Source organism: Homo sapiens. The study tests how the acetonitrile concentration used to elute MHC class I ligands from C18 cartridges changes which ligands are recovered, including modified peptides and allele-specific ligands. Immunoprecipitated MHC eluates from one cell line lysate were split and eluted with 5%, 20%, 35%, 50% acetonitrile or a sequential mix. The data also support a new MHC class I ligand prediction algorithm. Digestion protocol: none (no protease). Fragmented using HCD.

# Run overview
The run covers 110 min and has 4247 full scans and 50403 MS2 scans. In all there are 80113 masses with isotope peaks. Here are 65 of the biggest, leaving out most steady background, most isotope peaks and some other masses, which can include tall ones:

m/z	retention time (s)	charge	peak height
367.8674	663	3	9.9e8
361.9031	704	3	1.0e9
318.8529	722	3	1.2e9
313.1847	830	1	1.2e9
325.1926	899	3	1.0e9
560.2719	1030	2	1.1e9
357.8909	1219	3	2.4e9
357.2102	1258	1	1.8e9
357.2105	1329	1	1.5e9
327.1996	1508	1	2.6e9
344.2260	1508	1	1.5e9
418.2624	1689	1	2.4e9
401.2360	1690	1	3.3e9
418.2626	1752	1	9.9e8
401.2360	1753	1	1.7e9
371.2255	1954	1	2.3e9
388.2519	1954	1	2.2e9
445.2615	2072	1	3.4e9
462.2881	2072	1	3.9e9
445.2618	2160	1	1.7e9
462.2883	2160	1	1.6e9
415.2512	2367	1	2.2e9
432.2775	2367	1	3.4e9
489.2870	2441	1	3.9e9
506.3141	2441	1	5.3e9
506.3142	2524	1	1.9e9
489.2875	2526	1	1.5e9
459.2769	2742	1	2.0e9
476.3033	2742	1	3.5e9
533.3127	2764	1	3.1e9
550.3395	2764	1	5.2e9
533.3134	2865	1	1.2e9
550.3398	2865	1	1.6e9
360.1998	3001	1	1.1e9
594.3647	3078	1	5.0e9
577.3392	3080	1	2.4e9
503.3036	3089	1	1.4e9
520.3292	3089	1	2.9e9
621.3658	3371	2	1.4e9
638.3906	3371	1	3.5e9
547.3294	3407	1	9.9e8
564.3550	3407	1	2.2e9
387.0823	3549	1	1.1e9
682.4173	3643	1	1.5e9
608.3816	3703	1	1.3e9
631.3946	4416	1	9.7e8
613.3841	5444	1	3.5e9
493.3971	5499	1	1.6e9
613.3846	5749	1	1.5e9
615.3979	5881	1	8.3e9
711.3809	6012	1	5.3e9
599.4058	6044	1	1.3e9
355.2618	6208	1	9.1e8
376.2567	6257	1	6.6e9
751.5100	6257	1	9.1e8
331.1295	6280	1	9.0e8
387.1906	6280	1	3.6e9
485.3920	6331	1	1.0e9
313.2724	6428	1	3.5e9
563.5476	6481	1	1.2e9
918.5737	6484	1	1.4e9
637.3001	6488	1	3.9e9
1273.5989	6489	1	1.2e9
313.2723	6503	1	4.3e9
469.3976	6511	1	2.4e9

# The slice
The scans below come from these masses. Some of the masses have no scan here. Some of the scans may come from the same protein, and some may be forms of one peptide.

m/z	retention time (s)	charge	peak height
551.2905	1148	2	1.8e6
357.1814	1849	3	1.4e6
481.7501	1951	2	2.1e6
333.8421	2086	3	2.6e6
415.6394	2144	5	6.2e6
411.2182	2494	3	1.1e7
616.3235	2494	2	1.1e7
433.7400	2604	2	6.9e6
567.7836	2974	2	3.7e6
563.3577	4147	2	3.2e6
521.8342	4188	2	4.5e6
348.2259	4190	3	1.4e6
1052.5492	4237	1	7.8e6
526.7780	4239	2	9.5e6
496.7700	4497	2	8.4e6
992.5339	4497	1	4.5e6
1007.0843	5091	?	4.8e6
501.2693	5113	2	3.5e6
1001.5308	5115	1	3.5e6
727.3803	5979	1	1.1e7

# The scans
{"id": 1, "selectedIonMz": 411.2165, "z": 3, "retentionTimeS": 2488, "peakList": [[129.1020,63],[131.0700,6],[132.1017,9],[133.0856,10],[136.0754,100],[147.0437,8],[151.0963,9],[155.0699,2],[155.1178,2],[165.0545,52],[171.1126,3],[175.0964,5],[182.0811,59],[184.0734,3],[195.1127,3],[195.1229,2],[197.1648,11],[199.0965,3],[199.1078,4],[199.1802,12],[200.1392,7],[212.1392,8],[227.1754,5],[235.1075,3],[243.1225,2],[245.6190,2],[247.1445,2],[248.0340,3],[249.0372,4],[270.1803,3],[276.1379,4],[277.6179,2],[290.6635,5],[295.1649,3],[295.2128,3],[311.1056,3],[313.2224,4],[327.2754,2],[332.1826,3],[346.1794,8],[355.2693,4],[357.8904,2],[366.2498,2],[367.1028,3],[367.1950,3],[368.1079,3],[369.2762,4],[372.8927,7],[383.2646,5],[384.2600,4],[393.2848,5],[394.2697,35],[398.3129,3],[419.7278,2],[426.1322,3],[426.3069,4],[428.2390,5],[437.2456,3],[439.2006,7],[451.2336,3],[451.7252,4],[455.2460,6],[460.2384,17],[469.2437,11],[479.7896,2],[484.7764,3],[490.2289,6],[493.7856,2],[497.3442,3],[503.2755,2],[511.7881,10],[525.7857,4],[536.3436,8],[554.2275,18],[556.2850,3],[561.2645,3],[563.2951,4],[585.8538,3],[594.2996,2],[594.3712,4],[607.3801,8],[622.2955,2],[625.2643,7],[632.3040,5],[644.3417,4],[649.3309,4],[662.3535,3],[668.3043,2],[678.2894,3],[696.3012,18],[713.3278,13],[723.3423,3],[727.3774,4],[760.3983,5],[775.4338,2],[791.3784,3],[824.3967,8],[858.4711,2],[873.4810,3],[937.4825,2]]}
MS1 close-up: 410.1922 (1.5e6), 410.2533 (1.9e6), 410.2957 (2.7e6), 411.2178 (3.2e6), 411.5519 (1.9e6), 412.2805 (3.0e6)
Marked peaks: 136.0754 Y immonium | 182.0811 y1 | 212.1392 b2-CH4SO | 276.1379 b2 | 277.6179 b4²⁺ | 295.1649 y2 | 313.2224 internal-AKL | 355.2693 internal-KLL | 384.2600 internal-AAKL | 426.1322 internal-M[+15.9949]YD | 426.3069 internal-AKLL | 439.2006 b3 | 460.2384 b8-H2O²⁺ | 469.2437 b8²⁺ | 490.2289 b4-CH4SO | 525.7857 b9²⁺ | 536.3436 y4 | 554.2275 b4 | 561.2645 b5-CH4SO | 607.3801 y5 | 625.2643 b5 | 632.3040 b6-CH4SO | 668.3043 a6 | 678.2894 b6-H2O | 696.3012 b6 | 760.3983 b7-CH4SO | 775.4338 y7-H2O | 824.3967 b7 | 873.4810 b8-CH4SO | 937.4825 b8
Rank 1: KM[+15.9949]YDAAKLLY
Probability: 99%
Lower-ranked matches: none found
From: Clathrin heavy chain 1 (CLTC, Q00610)

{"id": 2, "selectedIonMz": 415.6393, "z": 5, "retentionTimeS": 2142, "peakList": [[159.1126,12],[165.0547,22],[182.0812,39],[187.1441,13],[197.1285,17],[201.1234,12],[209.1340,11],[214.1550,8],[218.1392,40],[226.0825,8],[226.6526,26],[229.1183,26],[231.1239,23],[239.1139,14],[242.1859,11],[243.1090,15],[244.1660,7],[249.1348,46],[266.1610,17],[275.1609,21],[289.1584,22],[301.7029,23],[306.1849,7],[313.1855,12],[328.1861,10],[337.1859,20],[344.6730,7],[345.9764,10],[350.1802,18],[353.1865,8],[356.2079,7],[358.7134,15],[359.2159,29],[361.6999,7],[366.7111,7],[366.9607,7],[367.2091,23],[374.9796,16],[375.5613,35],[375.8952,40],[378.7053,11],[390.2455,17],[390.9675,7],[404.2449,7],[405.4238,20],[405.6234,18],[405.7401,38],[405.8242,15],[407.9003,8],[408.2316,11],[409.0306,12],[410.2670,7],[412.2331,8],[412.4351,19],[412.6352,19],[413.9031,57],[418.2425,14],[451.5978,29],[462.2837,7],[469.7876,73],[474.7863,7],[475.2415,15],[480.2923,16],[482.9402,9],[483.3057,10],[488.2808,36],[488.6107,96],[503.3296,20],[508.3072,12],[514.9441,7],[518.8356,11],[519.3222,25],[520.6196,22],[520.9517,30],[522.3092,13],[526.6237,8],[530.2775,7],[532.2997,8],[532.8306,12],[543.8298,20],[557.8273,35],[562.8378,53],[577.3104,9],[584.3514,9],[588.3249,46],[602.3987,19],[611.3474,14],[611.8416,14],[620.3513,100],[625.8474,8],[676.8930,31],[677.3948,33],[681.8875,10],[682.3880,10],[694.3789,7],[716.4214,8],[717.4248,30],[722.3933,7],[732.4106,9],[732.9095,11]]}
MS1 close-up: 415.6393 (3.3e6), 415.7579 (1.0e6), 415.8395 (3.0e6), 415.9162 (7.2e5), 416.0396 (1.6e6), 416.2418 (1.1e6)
Marked peaks: 249.1348 b2-NH3 | 266.1610 b2 | 289.1584 b5-NH3²⁺ | 350.1802 b3-NH3 | 353.1865 b6-NH3²⁺ | 356.2079 y5²⁺ | 361.6999 b6²⁺ | 367.2091 b3 | 375.5613 y9³⁺ | 375.8952 y9³⁺ isotope | 405.7401 y6²⁺ | 412.2331 p-NH3⁵⁺ | 412.4351 p-NH3⁵⁺ isotope | 412.6352 p-NH3⁵⁺ 2nd isotope | 413.9031 y10³⁺ | 418.2425 b7²⁺ | 451.5978 y11³⁺ | 462.2837 b4-H2O | 469.7876 y7²⁺ | 480.2923 b4 | 519.3222 y8²⁺ | 532.2997 y13³⁺ | 562.8378 y9²⁺ | 577.3104 b5-NH3 | 611.3474 y10-H2O²⁺ | 611.8416 y10-NH3²⁺ | 620.3513 y10²⁺ | 676.8930 y11²⁺ | 677.3948 y11²⁺ isotope | 682.3880 b12²⁺ | 694.3789 y5-NH3 | 722.3933 b6 | 732.4106 y12-NH3²⁺ | 732.9095 y12-NH3²⁺ isotope
Rank 1: KHTLNQIDSVKVWPRRP
Probability: 99%
Lower-ranked matches: none found
From: Alpha-2-HS-glycoprotein (AHSG, P12763, Bos taurus), a common contaminant

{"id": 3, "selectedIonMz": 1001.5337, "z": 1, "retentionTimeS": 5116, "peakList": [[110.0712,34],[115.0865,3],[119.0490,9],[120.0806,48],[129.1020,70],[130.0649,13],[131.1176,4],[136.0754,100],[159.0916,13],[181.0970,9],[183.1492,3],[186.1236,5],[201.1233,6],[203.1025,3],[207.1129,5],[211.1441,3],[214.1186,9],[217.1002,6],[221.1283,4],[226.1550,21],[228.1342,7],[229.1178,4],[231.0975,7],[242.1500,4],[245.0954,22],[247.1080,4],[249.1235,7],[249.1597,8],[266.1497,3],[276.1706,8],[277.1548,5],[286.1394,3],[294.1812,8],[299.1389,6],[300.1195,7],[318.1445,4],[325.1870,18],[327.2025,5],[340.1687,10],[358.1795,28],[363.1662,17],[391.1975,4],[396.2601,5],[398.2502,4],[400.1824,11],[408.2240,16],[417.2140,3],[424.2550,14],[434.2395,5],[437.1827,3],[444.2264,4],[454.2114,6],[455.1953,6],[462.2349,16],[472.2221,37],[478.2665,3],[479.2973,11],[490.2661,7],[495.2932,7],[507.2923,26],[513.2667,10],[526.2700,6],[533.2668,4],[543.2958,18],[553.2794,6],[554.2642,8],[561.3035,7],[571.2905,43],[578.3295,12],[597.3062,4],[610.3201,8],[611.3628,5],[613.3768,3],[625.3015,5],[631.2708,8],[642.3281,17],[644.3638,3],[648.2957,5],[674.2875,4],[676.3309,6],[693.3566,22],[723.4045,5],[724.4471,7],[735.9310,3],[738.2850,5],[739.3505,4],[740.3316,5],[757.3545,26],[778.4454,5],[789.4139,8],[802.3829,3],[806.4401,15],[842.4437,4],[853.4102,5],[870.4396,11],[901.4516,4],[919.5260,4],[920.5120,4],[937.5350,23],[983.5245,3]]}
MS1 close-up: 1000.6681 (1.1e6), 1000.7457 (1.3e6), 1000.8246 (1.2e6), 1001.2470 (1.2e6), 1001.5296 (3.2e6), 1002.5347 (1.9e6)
Marked peaks: 181.0970 b2-CH4SO | 217.1002 a2 | 245.0954 b2 | 286.1394 internal-VAD | 294.1812 b3-CH4SO | 325.1870 internal-PLN | 327.2025 internal-LNV | 358.1795 b3 | 400.1824 internal-NVAD | 408.2240 b4-CH4SO | 424.2550 internal-PLNV | 444.2264 a4 | 454.2114 b4-H2O | 455.1953 b4-NH3 | 472.2221 b4 | 495.2932 internal-PLNVA | 507.2923 b5-CH4SO | 543.2958 a5 | 553.2794 b5-H2O | 554.2642 b5-NH3 | 571.2905 b5 | 578.3295 b6-CH4SO | 610.3201 internal-PLNVAD | 625.3015 b6-NH3 | 642.3281 b6 | 644.3638 y6 | 693.3566 b7-CH4SO | 739.3505 b7-H2O | 740.3316 b7-NH3 | 757.3545 b7 | 806.4401 b8-CH4SO | 842.4437 a8 | 853.4102 b8-NH3 | 870.4396 b8 | 937.5350 p-CH4SO | 983.5245 p-H2O
Rank 1: M[+15.9949]PLNVADLI
Probability: 99%
Lower-ranked matches: none found
From: Eukaryotic initiation factor 4A-I (EIF4A1, P60842)

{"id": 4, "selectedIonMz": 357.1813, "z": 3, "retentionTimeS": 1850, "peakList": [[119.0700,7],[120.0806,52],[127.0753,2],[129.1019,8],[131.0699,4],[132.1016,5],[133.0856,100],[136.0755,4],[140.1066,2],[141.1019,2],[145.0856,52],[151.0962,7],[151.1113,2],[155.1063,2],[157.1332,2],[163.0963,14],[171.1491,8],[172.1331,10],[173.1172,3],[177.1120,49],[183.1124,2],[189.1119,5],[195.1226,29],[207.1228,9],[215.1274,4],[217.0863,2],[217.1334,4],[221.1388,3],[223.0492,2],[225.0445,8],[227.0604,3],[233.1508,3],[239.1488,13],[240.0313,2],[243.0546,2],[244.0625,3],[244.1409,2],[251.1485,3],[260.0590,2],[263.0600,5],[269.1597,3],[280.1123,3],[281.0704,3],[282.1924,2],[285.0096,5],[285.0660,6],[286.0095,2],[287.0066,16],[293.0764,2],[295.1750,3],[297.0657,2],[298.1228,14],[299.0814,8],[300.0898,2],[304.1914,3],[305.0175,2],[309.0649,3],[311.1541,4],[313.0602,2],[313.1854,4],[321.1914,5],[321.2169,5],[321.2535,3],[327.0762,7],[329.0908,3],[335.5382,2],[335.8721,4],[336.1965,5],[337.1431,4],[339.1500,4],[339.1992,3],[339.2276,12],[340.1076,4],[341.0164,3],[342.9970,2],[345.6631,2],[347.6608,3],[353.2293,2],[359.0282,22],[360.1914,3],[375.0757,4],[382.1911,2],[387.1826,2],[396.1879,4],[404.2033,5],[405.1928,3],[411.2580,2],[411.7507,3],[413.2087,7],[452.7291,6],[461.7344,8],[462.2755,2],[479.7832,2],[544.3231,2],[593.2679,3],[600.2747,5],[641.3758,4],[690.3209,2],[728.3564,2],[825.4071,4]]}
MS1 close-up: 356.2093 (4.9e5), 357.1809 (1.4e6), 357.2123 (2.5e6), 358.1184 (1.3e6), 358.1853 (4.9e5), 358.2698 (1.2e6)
Marked peaks: 120.0806 F immonium | 132.1016 y1 | 217.1334 a2 | 233.1508 y2 | 404.2033 y7-H2O²⁺ | 413.2087 y7²⁺ | 452.7291 y8-H2O²⁺ | 461.7344 y8²⁺ | 728.3564 y6 | 825.4071 y7
Rank 1: FPPKDDHTL
Probability: 30%
Lower-ranked matches: none found
From: DNA topoisomerase 2-alpha (TOP2A, P11388), if the peptide is right

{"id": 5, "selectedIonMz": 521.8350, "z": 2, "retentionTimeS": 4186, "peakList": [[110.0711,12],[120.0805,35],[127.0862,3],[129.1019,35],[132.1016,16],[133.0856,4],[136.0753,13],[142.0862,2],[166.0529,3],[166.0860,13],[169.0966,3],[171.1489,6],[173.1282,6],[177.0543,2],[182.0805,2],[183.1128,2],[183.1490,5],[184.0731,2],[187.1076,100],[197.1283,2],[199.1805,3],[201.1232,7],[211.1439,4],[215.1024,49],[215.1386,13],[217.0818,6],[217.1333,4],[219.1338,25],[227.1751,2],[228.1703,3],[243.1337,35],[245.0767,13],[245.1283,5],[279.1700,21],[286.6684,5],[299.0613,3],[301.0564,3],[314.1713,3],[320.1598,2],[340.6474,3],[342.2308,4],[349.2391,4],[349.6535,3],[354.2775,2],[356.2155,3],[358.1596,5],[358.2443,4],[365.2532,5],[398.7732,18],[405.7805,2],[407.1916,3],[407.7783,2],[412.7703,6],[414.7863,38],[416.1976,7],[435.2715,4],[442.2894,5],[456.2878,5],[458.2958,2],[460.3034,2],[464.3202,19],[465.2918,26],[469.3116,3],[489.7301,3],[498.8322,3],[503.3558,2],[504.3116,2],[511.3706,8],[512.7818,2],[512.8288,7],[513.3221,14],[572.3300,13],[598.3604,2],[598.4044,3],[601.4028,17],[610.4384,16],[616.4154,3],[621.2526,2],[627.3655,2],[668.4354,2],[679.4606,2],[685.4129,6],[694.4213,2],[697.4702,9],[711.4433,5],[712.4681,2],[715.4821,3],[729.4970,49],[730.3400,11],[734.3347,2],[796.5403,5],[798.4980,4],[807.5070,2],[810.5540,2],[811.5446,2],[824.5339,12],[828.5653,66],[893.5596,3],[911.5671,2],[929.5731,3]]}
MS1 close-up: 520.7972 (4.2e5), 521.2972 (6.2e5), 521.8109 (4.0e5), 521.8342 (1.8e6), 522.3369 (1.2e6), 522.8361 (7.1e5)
Marked peaks: 132.1016 y1 | 187.1076 a2 | 199.1805 internal-LL-CO | 201.1232 y2-H2O | 215.1024 b2 | 219.1338 y2 | 227.1751 internal-LL | 228.1703 internal-VK | 314.1713 b3 | 365.2532 y6²⁺ | 405.7805 y7-H2O²⁺ | 412.7703 b7²⁺ | 414.7863 y7²⁺ | 456.2878 b8²⁺ | 464.3202 y8²⁺ | 511.3706 internal-KRLL | 512.8288 p-H2O²⁺ | 513.3221 p-NH3²⁺ | 598.3604 b5 | 601.4028 y5 | 694.4213 b6-NH3 | 711.4433 b6 | 712.4681 y6-NH3 | 729.4970 y6 | 796.5403 a7 | 807.5070 b7-NH3 | 810.5540 y7-H2O | 811.5446 y7-NH3 | 824.5339 b7 | 828.5653 y7 | 893.5596 b8-H2O | 911.5671 b8
Rank 1: DVVKRLLSL
Probability: 99%
Lower-ranked matches: none found
From: Small ribosomal subunit protein uS15m (MRPS15, P82914)

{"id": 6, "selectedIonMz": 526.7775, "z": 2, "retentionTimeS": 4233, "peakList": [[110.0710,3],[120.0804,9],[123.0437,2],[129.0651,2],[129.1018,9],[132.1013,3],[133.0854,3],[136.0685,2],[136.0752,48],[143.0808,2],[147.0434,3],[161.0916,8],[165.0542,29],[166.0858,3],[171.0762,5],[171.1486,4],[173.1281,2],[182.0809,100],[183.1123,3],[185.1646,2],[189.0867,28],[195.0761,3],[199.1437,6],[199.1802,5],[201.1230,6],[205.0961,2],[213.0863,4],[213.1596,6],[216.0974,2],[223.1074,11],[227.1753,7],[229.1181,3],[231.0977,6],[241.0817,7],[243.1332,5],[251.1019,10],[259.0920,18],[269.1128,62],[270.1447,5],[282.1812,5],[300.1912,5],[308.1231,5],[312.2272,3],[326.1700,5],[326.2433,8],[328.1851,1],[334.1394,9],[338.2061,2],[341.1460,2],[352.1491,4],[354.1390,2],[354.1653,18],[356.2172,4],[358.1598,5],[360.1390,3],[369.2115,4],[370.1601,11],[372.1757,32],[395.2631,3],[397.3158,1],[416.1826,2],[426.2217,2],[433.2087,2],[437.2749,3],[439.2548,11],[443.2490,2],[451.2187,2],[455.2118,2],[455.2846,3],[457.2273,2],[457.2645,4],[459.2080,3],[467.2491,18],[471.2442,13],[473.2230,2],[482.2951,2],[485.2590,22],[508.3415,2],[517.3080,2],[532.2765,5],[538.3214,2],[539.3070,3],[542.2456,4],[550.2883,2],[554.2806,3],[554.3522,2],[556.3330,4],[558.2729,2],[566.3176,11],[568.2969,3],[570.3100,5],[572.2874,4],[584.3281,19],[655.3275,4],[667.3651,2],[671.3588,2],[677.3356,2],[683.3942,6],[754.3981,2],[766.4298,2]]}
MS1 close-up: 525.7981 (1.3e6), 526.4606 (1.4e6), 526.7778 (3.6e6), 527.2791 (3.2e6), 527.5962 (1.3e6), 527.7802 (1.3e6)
Marked peaks: 136.0752 Y immonium | 161.0916 internal-TS-CO | 171.0762 internal-TS-H2O | 171.1486 internal-VV-CO | 173.1281 internal-VT-CO | 182.0809 y1 | 183.1123 internal-VT-H2O | 185.1646 internal-IV-CO | 189.0867 internal-TS | 199.1437 internal-VV | 199.1802 internal-LI-CO | 201.1230 internal-VT | 213.1596 internal-IV | 227.1753 internal-LI | 231.0977 a2 | 241.0817 b2-H2O | 243.1332 internal-EL | 251.1019 y2-H2O | 259.0920 b2 | 269.1128 y2 | 282.1812 internal-VVT-H2O | 300.1912 internal-VVT | 312.2272 internal-IVV | 326.2433 internal-LIV | 338.2061 internal-ELI-H2O | 352.1491 y3-H2O | 354.1653 b3-H2O | 356.2172 internal-ELI | 370.1601 y3 | 372.1757 b3 | 451.2187 y4-H2O | 455.2846 internal-ELIV | 457.2645 a4 | 467.2491 b4-H2O | 485.2590 b4 | 550.2883 y5-H2O | 556.3330 a5 | 566.3176 b5-H2O | 568.2969 y5 | 584.3281 b5 | 683.3942 b6 | 766.4298 b7-H2O
Rank 1: EELIVVTSY
Probability: 99%
Lower-ranked matches: none found
From: Serine/threonine-protein kinase 17A (STK17A, Q9UEE5)

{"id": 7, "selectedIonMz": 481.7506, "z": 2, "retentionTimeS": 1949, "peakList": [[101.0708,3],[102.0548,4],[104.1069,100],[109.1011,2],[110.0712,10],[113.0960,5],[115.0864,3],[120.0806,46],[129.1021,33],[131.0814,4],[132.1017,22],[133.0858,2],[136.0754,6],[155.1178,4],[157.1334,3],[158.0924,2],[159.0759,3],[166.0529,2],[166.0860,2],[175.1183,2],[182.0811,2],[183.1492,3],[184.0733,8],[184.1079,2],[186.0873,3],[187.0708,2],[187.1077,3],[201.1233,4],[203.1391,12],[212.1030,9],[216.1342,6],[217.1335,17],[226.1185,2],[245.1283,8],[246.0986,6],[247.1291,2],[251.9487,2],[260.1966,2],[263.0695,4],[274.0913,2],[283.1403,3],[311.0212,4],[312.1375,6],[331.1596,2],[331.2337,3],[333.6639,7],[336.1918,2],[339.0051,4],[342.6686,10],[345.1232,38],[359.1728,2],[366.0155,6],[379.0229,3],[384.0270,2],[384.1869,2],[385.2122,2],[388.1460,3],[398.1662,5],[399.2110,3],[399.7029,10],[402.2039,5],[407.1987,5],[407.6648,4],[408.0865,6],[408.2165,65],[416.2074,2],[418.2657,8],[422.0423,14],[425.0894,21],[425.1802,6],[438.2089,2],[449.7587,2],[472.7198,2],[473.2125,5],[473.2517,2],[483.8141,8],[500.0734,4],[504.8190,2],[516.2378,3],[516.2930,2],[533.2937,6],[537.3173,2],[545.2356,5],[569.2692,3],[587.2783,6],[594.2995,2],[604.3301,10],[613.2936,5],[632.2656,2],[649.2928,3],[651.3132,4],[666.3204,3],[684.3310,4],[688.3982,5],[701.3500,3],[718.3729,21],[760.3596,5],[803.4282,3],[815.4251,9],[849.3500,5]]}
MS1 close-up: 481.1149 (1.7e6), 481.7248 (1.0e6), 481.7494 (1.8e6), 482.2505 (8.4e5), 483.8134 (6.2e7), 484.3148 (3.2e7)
Marked peaks: 120.0806 F immonium | 132.1017 y1 | 201.1233 y4-NH3²⁺ | 203.1391 y2 | 217.1335 a2 | 245.1283 b2 | 283.1403 internal-PNA | 331.1596 internal-DSK | 331.2337 y3 | 359.1728 b3 | 388.1460 internal-NADS | 398.1662 internal-PNAD | 399.2110 y8-H2O²⁺ | 399.7029 y8-NH3²⁺ | 407.1987 b8-H2O²⁺ | 408.2165 y8²⁺ | 416.2074 b8²⁺ | 418.2657 y4 | 533.2937 y5 | 545.2356 b5 | 604.3301 y6 | 613.2936 internal-PNADSK | 632.2656 b6 | 701.3500 y7-NH3 | 718.3729 y7 | 760.3596 b7 | 815.4251 y8
Rank 1: FPNADSKAL
Probability: 99%
Lower-ranked matches: none found
From: Mitogen-activated protein kinase 1 (MAPK1, P28482)

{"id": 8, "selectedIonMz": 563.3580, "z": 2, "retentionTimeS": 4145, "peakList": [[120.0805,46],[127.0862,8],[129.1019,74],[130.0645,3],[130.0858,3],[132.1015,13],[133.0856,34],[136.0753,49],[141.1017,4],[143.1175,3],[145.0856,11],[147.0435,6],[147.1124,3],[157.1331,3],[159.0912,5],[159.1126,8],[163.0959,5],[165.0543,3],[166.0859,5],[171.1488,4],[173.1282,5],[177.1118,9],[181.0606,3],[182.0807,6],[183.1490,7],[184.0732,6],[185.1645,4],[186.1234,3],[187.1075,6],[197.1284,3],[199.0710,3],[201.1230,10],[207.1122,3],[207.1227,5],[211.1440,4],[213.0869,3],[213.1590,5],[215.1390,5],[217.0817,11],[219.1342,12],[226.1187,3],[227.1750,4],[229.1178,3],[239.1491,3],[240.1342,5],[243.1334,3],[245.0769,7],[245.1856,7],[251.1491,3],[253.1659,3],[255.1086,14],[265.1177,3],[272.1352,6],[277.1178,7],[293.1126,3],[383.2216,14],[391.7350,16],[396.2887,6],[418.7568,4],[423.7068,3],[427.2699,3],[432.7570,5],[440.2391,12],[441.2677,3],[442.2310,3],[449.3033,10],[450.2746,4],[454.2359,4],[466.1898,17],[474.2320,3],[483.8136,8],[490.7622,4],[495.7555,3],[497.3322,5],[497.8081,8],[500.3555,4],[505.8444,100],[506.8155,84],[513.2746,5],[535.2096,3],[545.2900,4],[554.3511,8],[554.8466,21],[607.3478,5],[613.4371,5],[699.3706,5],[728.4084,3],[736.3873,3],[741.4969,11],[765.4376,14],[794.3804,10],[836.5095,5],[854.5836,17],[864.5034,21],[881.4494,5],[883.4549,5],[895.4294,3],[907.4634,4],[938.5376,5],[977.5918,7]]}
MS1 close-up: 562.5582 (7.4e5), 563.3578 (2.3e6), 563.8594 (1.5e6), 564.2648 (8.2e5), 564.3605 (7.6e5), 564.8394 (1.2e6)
Marked peaks: 132.1015 y1 | 227.1750 y2-H2O | 245.1856 y2 | 255.1086 b2-NH3 | 272.1352 b2 | 383.2216 b6-NH3²⁺ | 391.7350 b6²⁺ | 432.7570 b7-NH3²⁺ | 441.2677 b7²⁺ | 497.3322 y8-NH3²⁺ | 497.8081 b8²⁺ | 500.3555 y4 | 505.8444 y8²⁺ | 513.2746 b4 | 554.3511 p-H2O²⁺ | 554.8466 p-NH3²⁺ | 613.4371 y5 | 741.4969 y6 | 765.4376 b6-NH3 | 854.5836 y7 | 864.5034 b7-NH3 | 977.5918 b8-NH3
Rank 1: DRLQLRVLL
Probability: 99%
Lower-ranked matches: none found
From: T-cell leukemia/lymphoma protein 1A (TCL1A, P56279)

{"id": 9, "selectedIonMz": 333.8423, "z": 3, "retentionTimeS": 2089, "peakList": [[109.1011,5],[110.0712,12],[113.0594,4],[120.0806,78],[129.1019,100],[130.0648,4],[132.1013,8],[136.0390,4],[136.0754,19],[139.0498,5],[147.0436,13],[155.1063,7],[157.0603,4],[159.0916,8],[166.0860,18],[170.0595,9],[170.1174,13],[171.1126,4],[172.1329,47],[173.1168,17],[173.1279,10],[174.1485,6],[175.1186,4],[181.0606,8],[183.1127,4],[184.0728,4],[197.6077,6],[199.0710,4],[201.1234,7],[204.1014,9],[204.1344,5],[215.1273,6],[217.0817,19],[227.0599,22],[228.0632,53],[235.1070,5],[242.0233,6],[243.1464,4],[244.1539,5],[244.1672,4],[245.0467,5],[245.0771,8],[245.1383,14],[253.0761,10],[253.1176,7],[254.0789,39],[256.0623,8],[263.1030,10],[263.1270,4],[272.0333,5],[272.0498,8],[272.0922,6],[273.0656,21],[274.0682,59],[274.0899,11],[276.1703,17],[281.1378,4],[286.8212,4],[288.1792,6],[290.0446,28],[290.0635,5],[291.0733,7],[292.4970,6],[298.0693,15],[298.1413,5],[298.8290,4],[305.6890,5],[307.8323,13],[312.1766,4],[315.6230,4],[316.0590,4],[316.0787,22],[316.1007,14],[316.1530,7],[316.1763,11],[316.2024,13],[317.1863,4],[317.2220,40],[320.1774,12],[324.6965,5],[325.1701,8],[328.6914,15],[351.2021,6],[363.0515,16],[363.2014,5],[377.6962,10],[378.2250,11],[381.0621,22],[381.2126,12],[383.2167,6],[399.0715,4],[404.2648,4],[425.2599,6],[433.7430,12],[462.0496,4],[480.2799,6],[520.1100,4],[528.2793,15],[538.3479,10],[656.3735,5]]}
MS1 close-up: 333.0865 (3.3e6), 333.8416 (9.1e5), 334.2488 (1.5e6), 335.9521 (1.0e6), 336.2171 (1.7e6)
Marked peaks: 120.0806 F immonium | 166.0860 y1 | 217.0817 a2 | 235.1070 y2-H2O | 245.0771 b2 | 253.1176 y2 | 316.1530 a3 | 320.1774 y5-NH3²⁺ | 328.6914 y5²⁺ | 363.2014 y3-H2O | 378.2250 y6²⁺ | 381.2126 y3 | 433.7430 y7-H2O²⁺ | 528.2793 y4 | 656.3735 y5
Rank 1: DEVKFKSF
Probability: 99%
Lower-ranked matches: none found
From: E3 ubiquitin-protein ligase Jade-2 (JADE2, Q9NQC1)

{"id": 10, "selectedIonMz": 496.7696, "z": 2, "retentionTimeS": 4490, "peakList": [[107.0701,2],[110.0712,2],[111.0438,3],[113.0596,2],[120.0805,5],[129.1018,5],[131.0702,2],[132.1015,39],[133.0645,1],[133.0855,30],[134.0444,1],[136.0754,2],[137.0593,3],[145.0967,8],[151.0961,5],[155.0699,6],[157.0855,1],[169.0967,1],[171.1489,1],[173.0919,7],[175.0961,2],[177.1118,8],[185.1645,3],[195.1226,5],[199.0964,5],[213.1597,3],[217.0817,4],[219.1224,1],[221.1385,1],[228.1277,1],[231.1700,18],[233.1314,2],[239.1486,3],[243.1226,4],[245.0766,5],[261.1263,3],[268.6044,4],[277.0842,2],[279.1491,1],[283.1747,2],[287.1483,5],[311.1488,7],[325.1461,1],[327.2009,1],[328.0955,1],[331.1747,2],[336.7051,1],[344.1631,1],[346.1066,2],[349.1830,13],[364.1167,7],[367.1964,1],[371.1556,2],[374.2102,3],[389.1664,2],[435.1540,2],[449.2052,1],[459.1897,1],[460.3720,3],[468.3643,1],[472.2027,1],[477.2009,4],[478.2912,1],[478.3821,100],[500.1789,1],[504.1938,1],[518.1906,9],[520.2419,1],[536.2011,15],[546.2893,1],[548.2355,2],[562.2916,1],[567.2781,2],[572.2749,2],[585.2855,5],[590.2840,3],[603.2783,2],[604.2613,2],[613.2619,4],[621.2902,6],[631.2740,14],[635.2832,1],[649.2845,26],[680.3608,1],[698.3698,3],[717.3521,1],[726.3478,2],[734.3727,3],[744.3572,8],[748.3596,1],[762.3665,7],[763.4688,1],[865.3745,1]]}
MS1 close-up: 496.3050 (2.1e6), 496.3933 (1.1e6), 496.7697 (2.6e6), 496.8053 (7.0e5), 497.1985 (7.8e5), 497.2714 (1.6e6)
Marked peaks: 132.1015 y1 | 145.0967 a2 | 173.0919 b2 | 213.1597 y2-H2O | 231.1700 y2 | 346.1066 internal-SEM[+15.9949]-H2O | 364.1167 internal-SEM[+15.9949] | 371.1556 b4-H2O | 374.2102 internal-M[+15.9949]IL | 389.1664 b4 | 435.1540 internal-ASEM[+15.9949] | 472.2027 b5-CH4SO | 477.2009 internal-SEM[+15.9949]I | 518.1906 b5-H2O | 536.2011 b5 | 585.2855 b6-CH4SO | 621.2902 a6 | 631.2740 b6-H2O | 649.2845 b6 | 698.3698 b7-CH4SO | 734.3727 a7 | 744.3572 b7-H2O | 762.3665 b7
Rank 1: TASEM[+15.9949]ILVL
Probability: 99%
Lower-ranked matches: none found
From: Serine/threonine-protein kinase 17A (STK17A, Q9UEE5)

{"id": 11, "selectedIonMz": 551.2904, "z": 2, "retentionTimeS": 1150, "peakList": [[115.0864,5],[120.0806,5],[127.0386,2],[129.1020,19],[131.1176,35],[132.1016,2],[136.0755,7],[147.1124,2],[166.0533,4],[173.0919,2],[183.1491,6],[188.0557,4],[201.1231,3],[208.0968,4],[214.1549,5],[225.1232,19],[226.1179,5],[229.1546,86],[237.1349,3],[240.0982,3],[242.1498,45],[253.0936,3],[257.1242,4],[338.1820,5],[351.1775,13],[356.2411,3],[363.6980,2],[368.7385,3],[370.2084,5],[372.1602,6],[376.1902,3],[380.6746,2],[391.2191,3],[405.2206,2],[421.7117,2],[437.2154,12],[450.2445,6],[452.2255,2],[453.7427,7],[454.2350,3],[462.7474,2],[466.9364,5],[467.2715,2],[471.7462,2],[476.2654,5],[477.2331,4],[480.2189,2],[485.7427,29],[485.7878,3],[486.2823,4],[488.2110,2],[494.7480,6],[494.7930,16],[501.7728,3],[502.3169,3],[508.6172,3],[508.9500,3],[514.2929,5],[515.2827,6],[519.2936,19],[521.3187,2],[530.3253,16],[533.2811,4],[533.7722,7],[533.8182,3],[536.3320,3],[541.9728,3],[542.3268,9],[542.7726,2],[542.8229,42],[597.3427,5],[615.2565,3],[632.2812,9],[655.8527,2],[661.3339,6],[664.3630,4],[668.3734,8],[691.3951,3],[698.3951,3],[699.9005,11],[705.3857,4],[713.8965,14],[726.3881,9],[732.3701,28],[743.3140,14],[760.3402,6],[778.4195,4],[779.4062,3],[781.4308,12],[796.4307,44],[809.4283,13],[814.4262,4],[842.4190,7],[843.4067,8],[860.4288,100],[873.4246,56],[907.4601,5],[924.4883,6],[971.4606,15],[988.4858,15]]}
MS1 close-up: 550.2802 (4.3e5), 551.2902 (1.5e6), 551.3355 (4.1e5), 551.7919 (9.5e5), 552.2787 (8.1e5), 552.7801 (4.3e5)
Marked peaks: 132.1016 y1 | 214.1549 a2 | 225.1232 b2-NH3 | 229.1546 y2 | 242.1498 b2 | 257.1242 internal-QQ | 363.6980 b6²⁺ | 370.2084 b3 | 376.1902 y3 | 421.7117 y7-H2O²⁺ | 437.2154 b7²⁺ | 462.7474 y8-CH4SO²⁺ | 477.2331 b8-NH3²⁺ | 485.7427 b8²⁺ | 494.7480 y8²⁺ | 519.2936 p-CH4SO²⁺ | 542.7726 p-NH3²⁺ | 597.3427 b5 | 661.3339 y5 | 668.3734 y6-CH4SO | 698.3951 a6 | 726.3881 b6 | 732.3701 y6 | 796.4307 y7-CH4SO | 809.4283 b7-CH4SO | 842.4190 y7-H2O | 843.4067 y7-NH3 | 860.4288 y7 | 873.4246 b7 | 924.4883 y8-CH4SO | 971.4606 y8-NH3 | 988.4858 y8
Rank 1: IQQAREM[+15.9949]PL
Probability: 99%
Lower-ranked matches: none found
From: Exosome complex component 10 (EXOSC10, Q01780)

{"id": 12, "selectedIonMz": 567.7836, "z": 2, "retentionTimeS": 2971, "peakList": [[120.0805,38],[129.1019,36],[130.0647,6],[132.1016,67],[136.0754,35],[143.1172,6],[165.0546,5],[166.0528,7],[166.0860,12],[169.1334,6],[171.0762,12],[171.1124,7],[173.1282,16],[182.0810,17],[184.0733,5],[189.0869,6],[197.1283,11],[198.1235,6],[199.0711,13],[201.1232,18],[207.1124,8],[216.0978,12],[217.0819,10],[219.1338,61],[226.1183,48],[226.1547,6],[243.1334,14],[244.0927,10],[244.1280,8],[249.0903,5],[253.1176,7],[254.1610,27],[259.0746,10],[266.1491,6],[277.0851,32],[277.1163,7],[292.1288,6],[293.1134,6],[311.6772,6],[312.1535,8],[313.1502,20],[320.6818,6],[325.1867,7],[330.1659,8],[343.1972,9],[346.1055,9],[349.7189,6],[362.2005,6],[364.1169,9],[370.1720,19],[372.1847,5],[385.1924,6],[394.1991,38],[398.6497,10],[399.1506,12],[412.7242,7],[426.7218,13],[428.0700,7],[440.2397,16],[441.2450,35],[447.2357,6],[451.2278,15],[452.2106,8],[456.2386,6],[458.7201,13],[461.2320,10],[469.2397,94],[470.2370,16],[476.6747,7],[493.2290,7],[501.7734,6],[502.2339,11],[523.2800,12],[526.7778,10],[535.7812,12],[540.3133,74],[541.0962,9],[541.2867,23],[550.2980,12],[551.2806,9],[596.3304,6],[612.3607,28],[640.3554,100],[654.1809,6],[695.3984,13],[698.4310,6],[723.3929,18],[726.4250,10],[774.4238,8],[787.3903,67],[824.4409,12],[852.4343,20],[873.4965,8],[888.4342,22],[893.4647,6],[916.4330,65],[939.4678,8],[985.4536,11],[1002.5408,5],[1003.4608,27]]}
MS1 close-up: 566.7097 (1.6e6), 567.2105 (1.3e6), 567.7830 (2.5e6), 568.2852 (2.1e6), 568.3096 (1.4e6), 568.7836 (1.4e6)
Marked peaks: 132.1016 y1 | 201.1232 y2-H2O | 219.1338 y2 | 254.1610 b2 | 311.6772 b5-H2O²⁺ | 320.6818 b5²⁺ | 330.1659 y3-H2O | 346.1055 internal-M[+15.9949]ES-H2O | 364.1169 internal-M[+15.9949]ES | 385.1924 b6-H2O²⁺ | 394.1991 b6²⁺ | 440.2397 b3 | 458.7201 b7²⁺ | 493.2290 b8-H2O²⁺ | 502.2339 b8²⁺ | 523.2800 b4-H2O | 535.7812 p-CH4SO²⁺ | 541.2867 b4 | 612.3607 a5 | 640.3554 b5 | 723.3929 b6-CH4SO | 787.3903 b6 | 852.4343 b7-CH4SO | 888.4342 a7 | 916.4330 b7 | 939.4678 b8-CH4SO | 985.4536 b8-H2O | 1003.4608 b8
Rank 1: RPWTVM[+15.9949]ESL
Probability: 99%
Lower-ranked matches: none found
From: Cytoplasmic dynein 1 light intermediate chain 2 (DYNC1LI2, O43237)

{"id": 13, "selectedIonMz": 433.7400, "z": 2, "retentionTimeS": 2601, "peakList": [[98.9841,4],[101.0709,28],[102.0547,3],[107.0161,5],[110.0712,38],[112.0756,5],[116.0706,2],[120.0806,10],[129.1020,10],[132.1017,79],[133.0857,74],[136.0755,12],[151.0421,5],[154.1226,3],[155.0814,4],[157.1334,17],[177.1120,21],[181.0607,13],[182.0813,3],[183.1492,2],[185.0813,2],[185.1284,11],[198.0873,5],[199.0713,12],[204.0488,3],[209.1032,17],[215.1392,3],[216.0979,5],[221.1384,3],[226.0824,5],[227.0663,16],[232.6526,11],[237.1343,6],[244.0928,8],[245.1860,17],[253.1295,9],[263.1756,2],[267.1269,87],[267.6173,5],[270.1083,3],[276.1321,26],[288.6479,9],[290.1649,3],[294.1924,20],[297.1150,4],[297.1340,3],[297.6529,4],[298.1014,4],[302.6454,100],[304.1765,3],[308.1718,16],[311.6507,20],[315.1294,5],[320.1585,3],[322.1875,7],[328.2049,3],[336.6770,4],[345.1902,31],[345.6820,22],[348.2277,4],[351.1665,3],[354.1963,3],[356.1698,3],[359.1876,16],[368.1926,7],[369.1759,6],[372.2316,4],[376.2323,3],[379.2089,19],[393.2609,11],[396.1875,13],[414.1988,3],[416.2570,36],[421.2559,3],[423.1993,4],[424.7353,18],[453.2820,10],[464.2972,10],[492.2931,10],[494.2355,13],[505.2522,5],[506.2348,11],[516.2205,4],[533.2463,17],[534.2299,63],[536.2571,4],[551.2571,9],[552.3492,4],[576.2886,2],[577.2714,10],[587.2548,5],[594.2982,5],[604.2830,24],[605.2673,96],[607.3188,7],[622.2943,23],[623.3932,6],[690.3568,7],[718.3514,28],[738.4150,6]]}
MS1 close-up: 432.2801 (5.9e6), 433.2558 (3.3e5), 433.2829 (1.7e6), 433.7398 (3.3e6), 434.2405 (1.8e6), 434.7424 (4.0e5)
Marked peaks: 101.0709 a1 | 110.0712 H immonium | 132.1017 y1 | 157.1334 internal-AI-CO | 185.1284 internal-AI | 209.1032 internal-HA | 216.0979 a2 | 226.0824 b2-H2O | 227.0663 b2-NH3 | 237.1343 internal-VH | 244.0928 b2 | 245.1860 y2 | 267.1269 b5-H2O²⁺ | 267.6173 b5-NH3²⁺ | 276.1321 b5²⁺ | 298.1014 b3-NH3 | 302.6454 b6-H2O²⁺ | 308.1718 internal-AVH | 311.6507 b6²⁺ | 315.1294 b3 | 322.1875 internal-HAI | 359.1876 b7-H2O²⁺ | 368.1926 b7²⁺ | 379.2089 internal-AVHA | 396.1875 b4-H2O | 414.1988 b4 | 421.2559 internal-VHAI | 423.1993 internal-DAVH | 424.7353 p-H2O²⁺ | 453.2820 y4 | 533.2463 b5-H2O | 534.2299 b5-NH3 | 551.2571 b5 | 552.3492 y5 | 594.2982 a6 | 604.2830 b6-H2O | 605.2673 b6-NH3 | 622.2943 b6 | 623.3932 y6 | 718.3514 b7-NH3 | 738.4150 y7
Rank 1: QDAVHAIL
Probability: 99%
Lower-ranked matches: none found
From: Uncharacterized protein C3orf38 (C3orf38, Q5JPI3)

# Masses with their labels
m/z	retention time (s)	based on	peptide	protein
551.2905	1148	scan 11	IQQAREM[+15.9949]PL	EXOSC10
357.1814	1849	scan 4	FPPKDDHTL (only a guess)	TOP2A, if the peptide is right
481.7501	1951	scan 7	FPNADSKAL	MAPK1
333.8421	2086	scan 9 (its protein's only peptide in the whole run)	DEVKFKSF	JADE2 (rests on one peptide)
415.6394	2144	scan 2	KHTLNQIDSVKVWPRRP	AHSG of Bos taurus, a contaminant
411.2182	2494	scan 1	KM[+15.9949]YDAAKLLY	CLTC
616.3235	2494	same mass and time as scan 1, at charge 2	KM[+15.9949]YDAAKLLY	CLTC
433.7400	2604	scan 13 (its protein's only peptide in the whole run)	QDAVHAIL	C3orf38 (rests on one peptide)
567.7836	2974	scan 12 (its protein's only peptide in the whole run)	RPWTVM[+15.9949]ESL	DYNC1LI2 (rests on one peptide)
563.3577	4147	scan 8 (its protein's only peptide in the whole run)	DRLQLRVLL	TCL1A (rests on one peptide)
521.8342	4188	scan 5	DVVKRLLSL	MRPS15
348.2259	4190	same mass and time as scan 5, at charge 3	DVVKRLLSL	MRPS15
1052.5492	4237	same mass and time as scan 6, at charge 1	EELIVVTSY	STK17A
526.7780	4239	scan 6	EELIVVTSY	STK17A
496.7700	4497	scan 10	TASEM[+15.9949]ILVL	STK17A
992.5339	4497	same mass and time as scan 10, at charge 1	TASEM[+15.9949]ILVL	STK17A
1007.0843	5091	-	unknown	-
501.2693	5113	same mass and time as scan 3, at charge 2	M[+15.9949]PLNVADLI	EIF4A1
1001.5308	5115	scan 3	M[+15.9949]PLNVADLI	EIF4A1
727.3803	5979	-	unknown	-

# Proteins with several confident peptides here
- Scans 6 and 10: 2 peptides of Serine/threonine-protein kinase 17A (STK17A, Q9UEE5). These scans cover residues 130-138 and 368-376 of its 414 residues.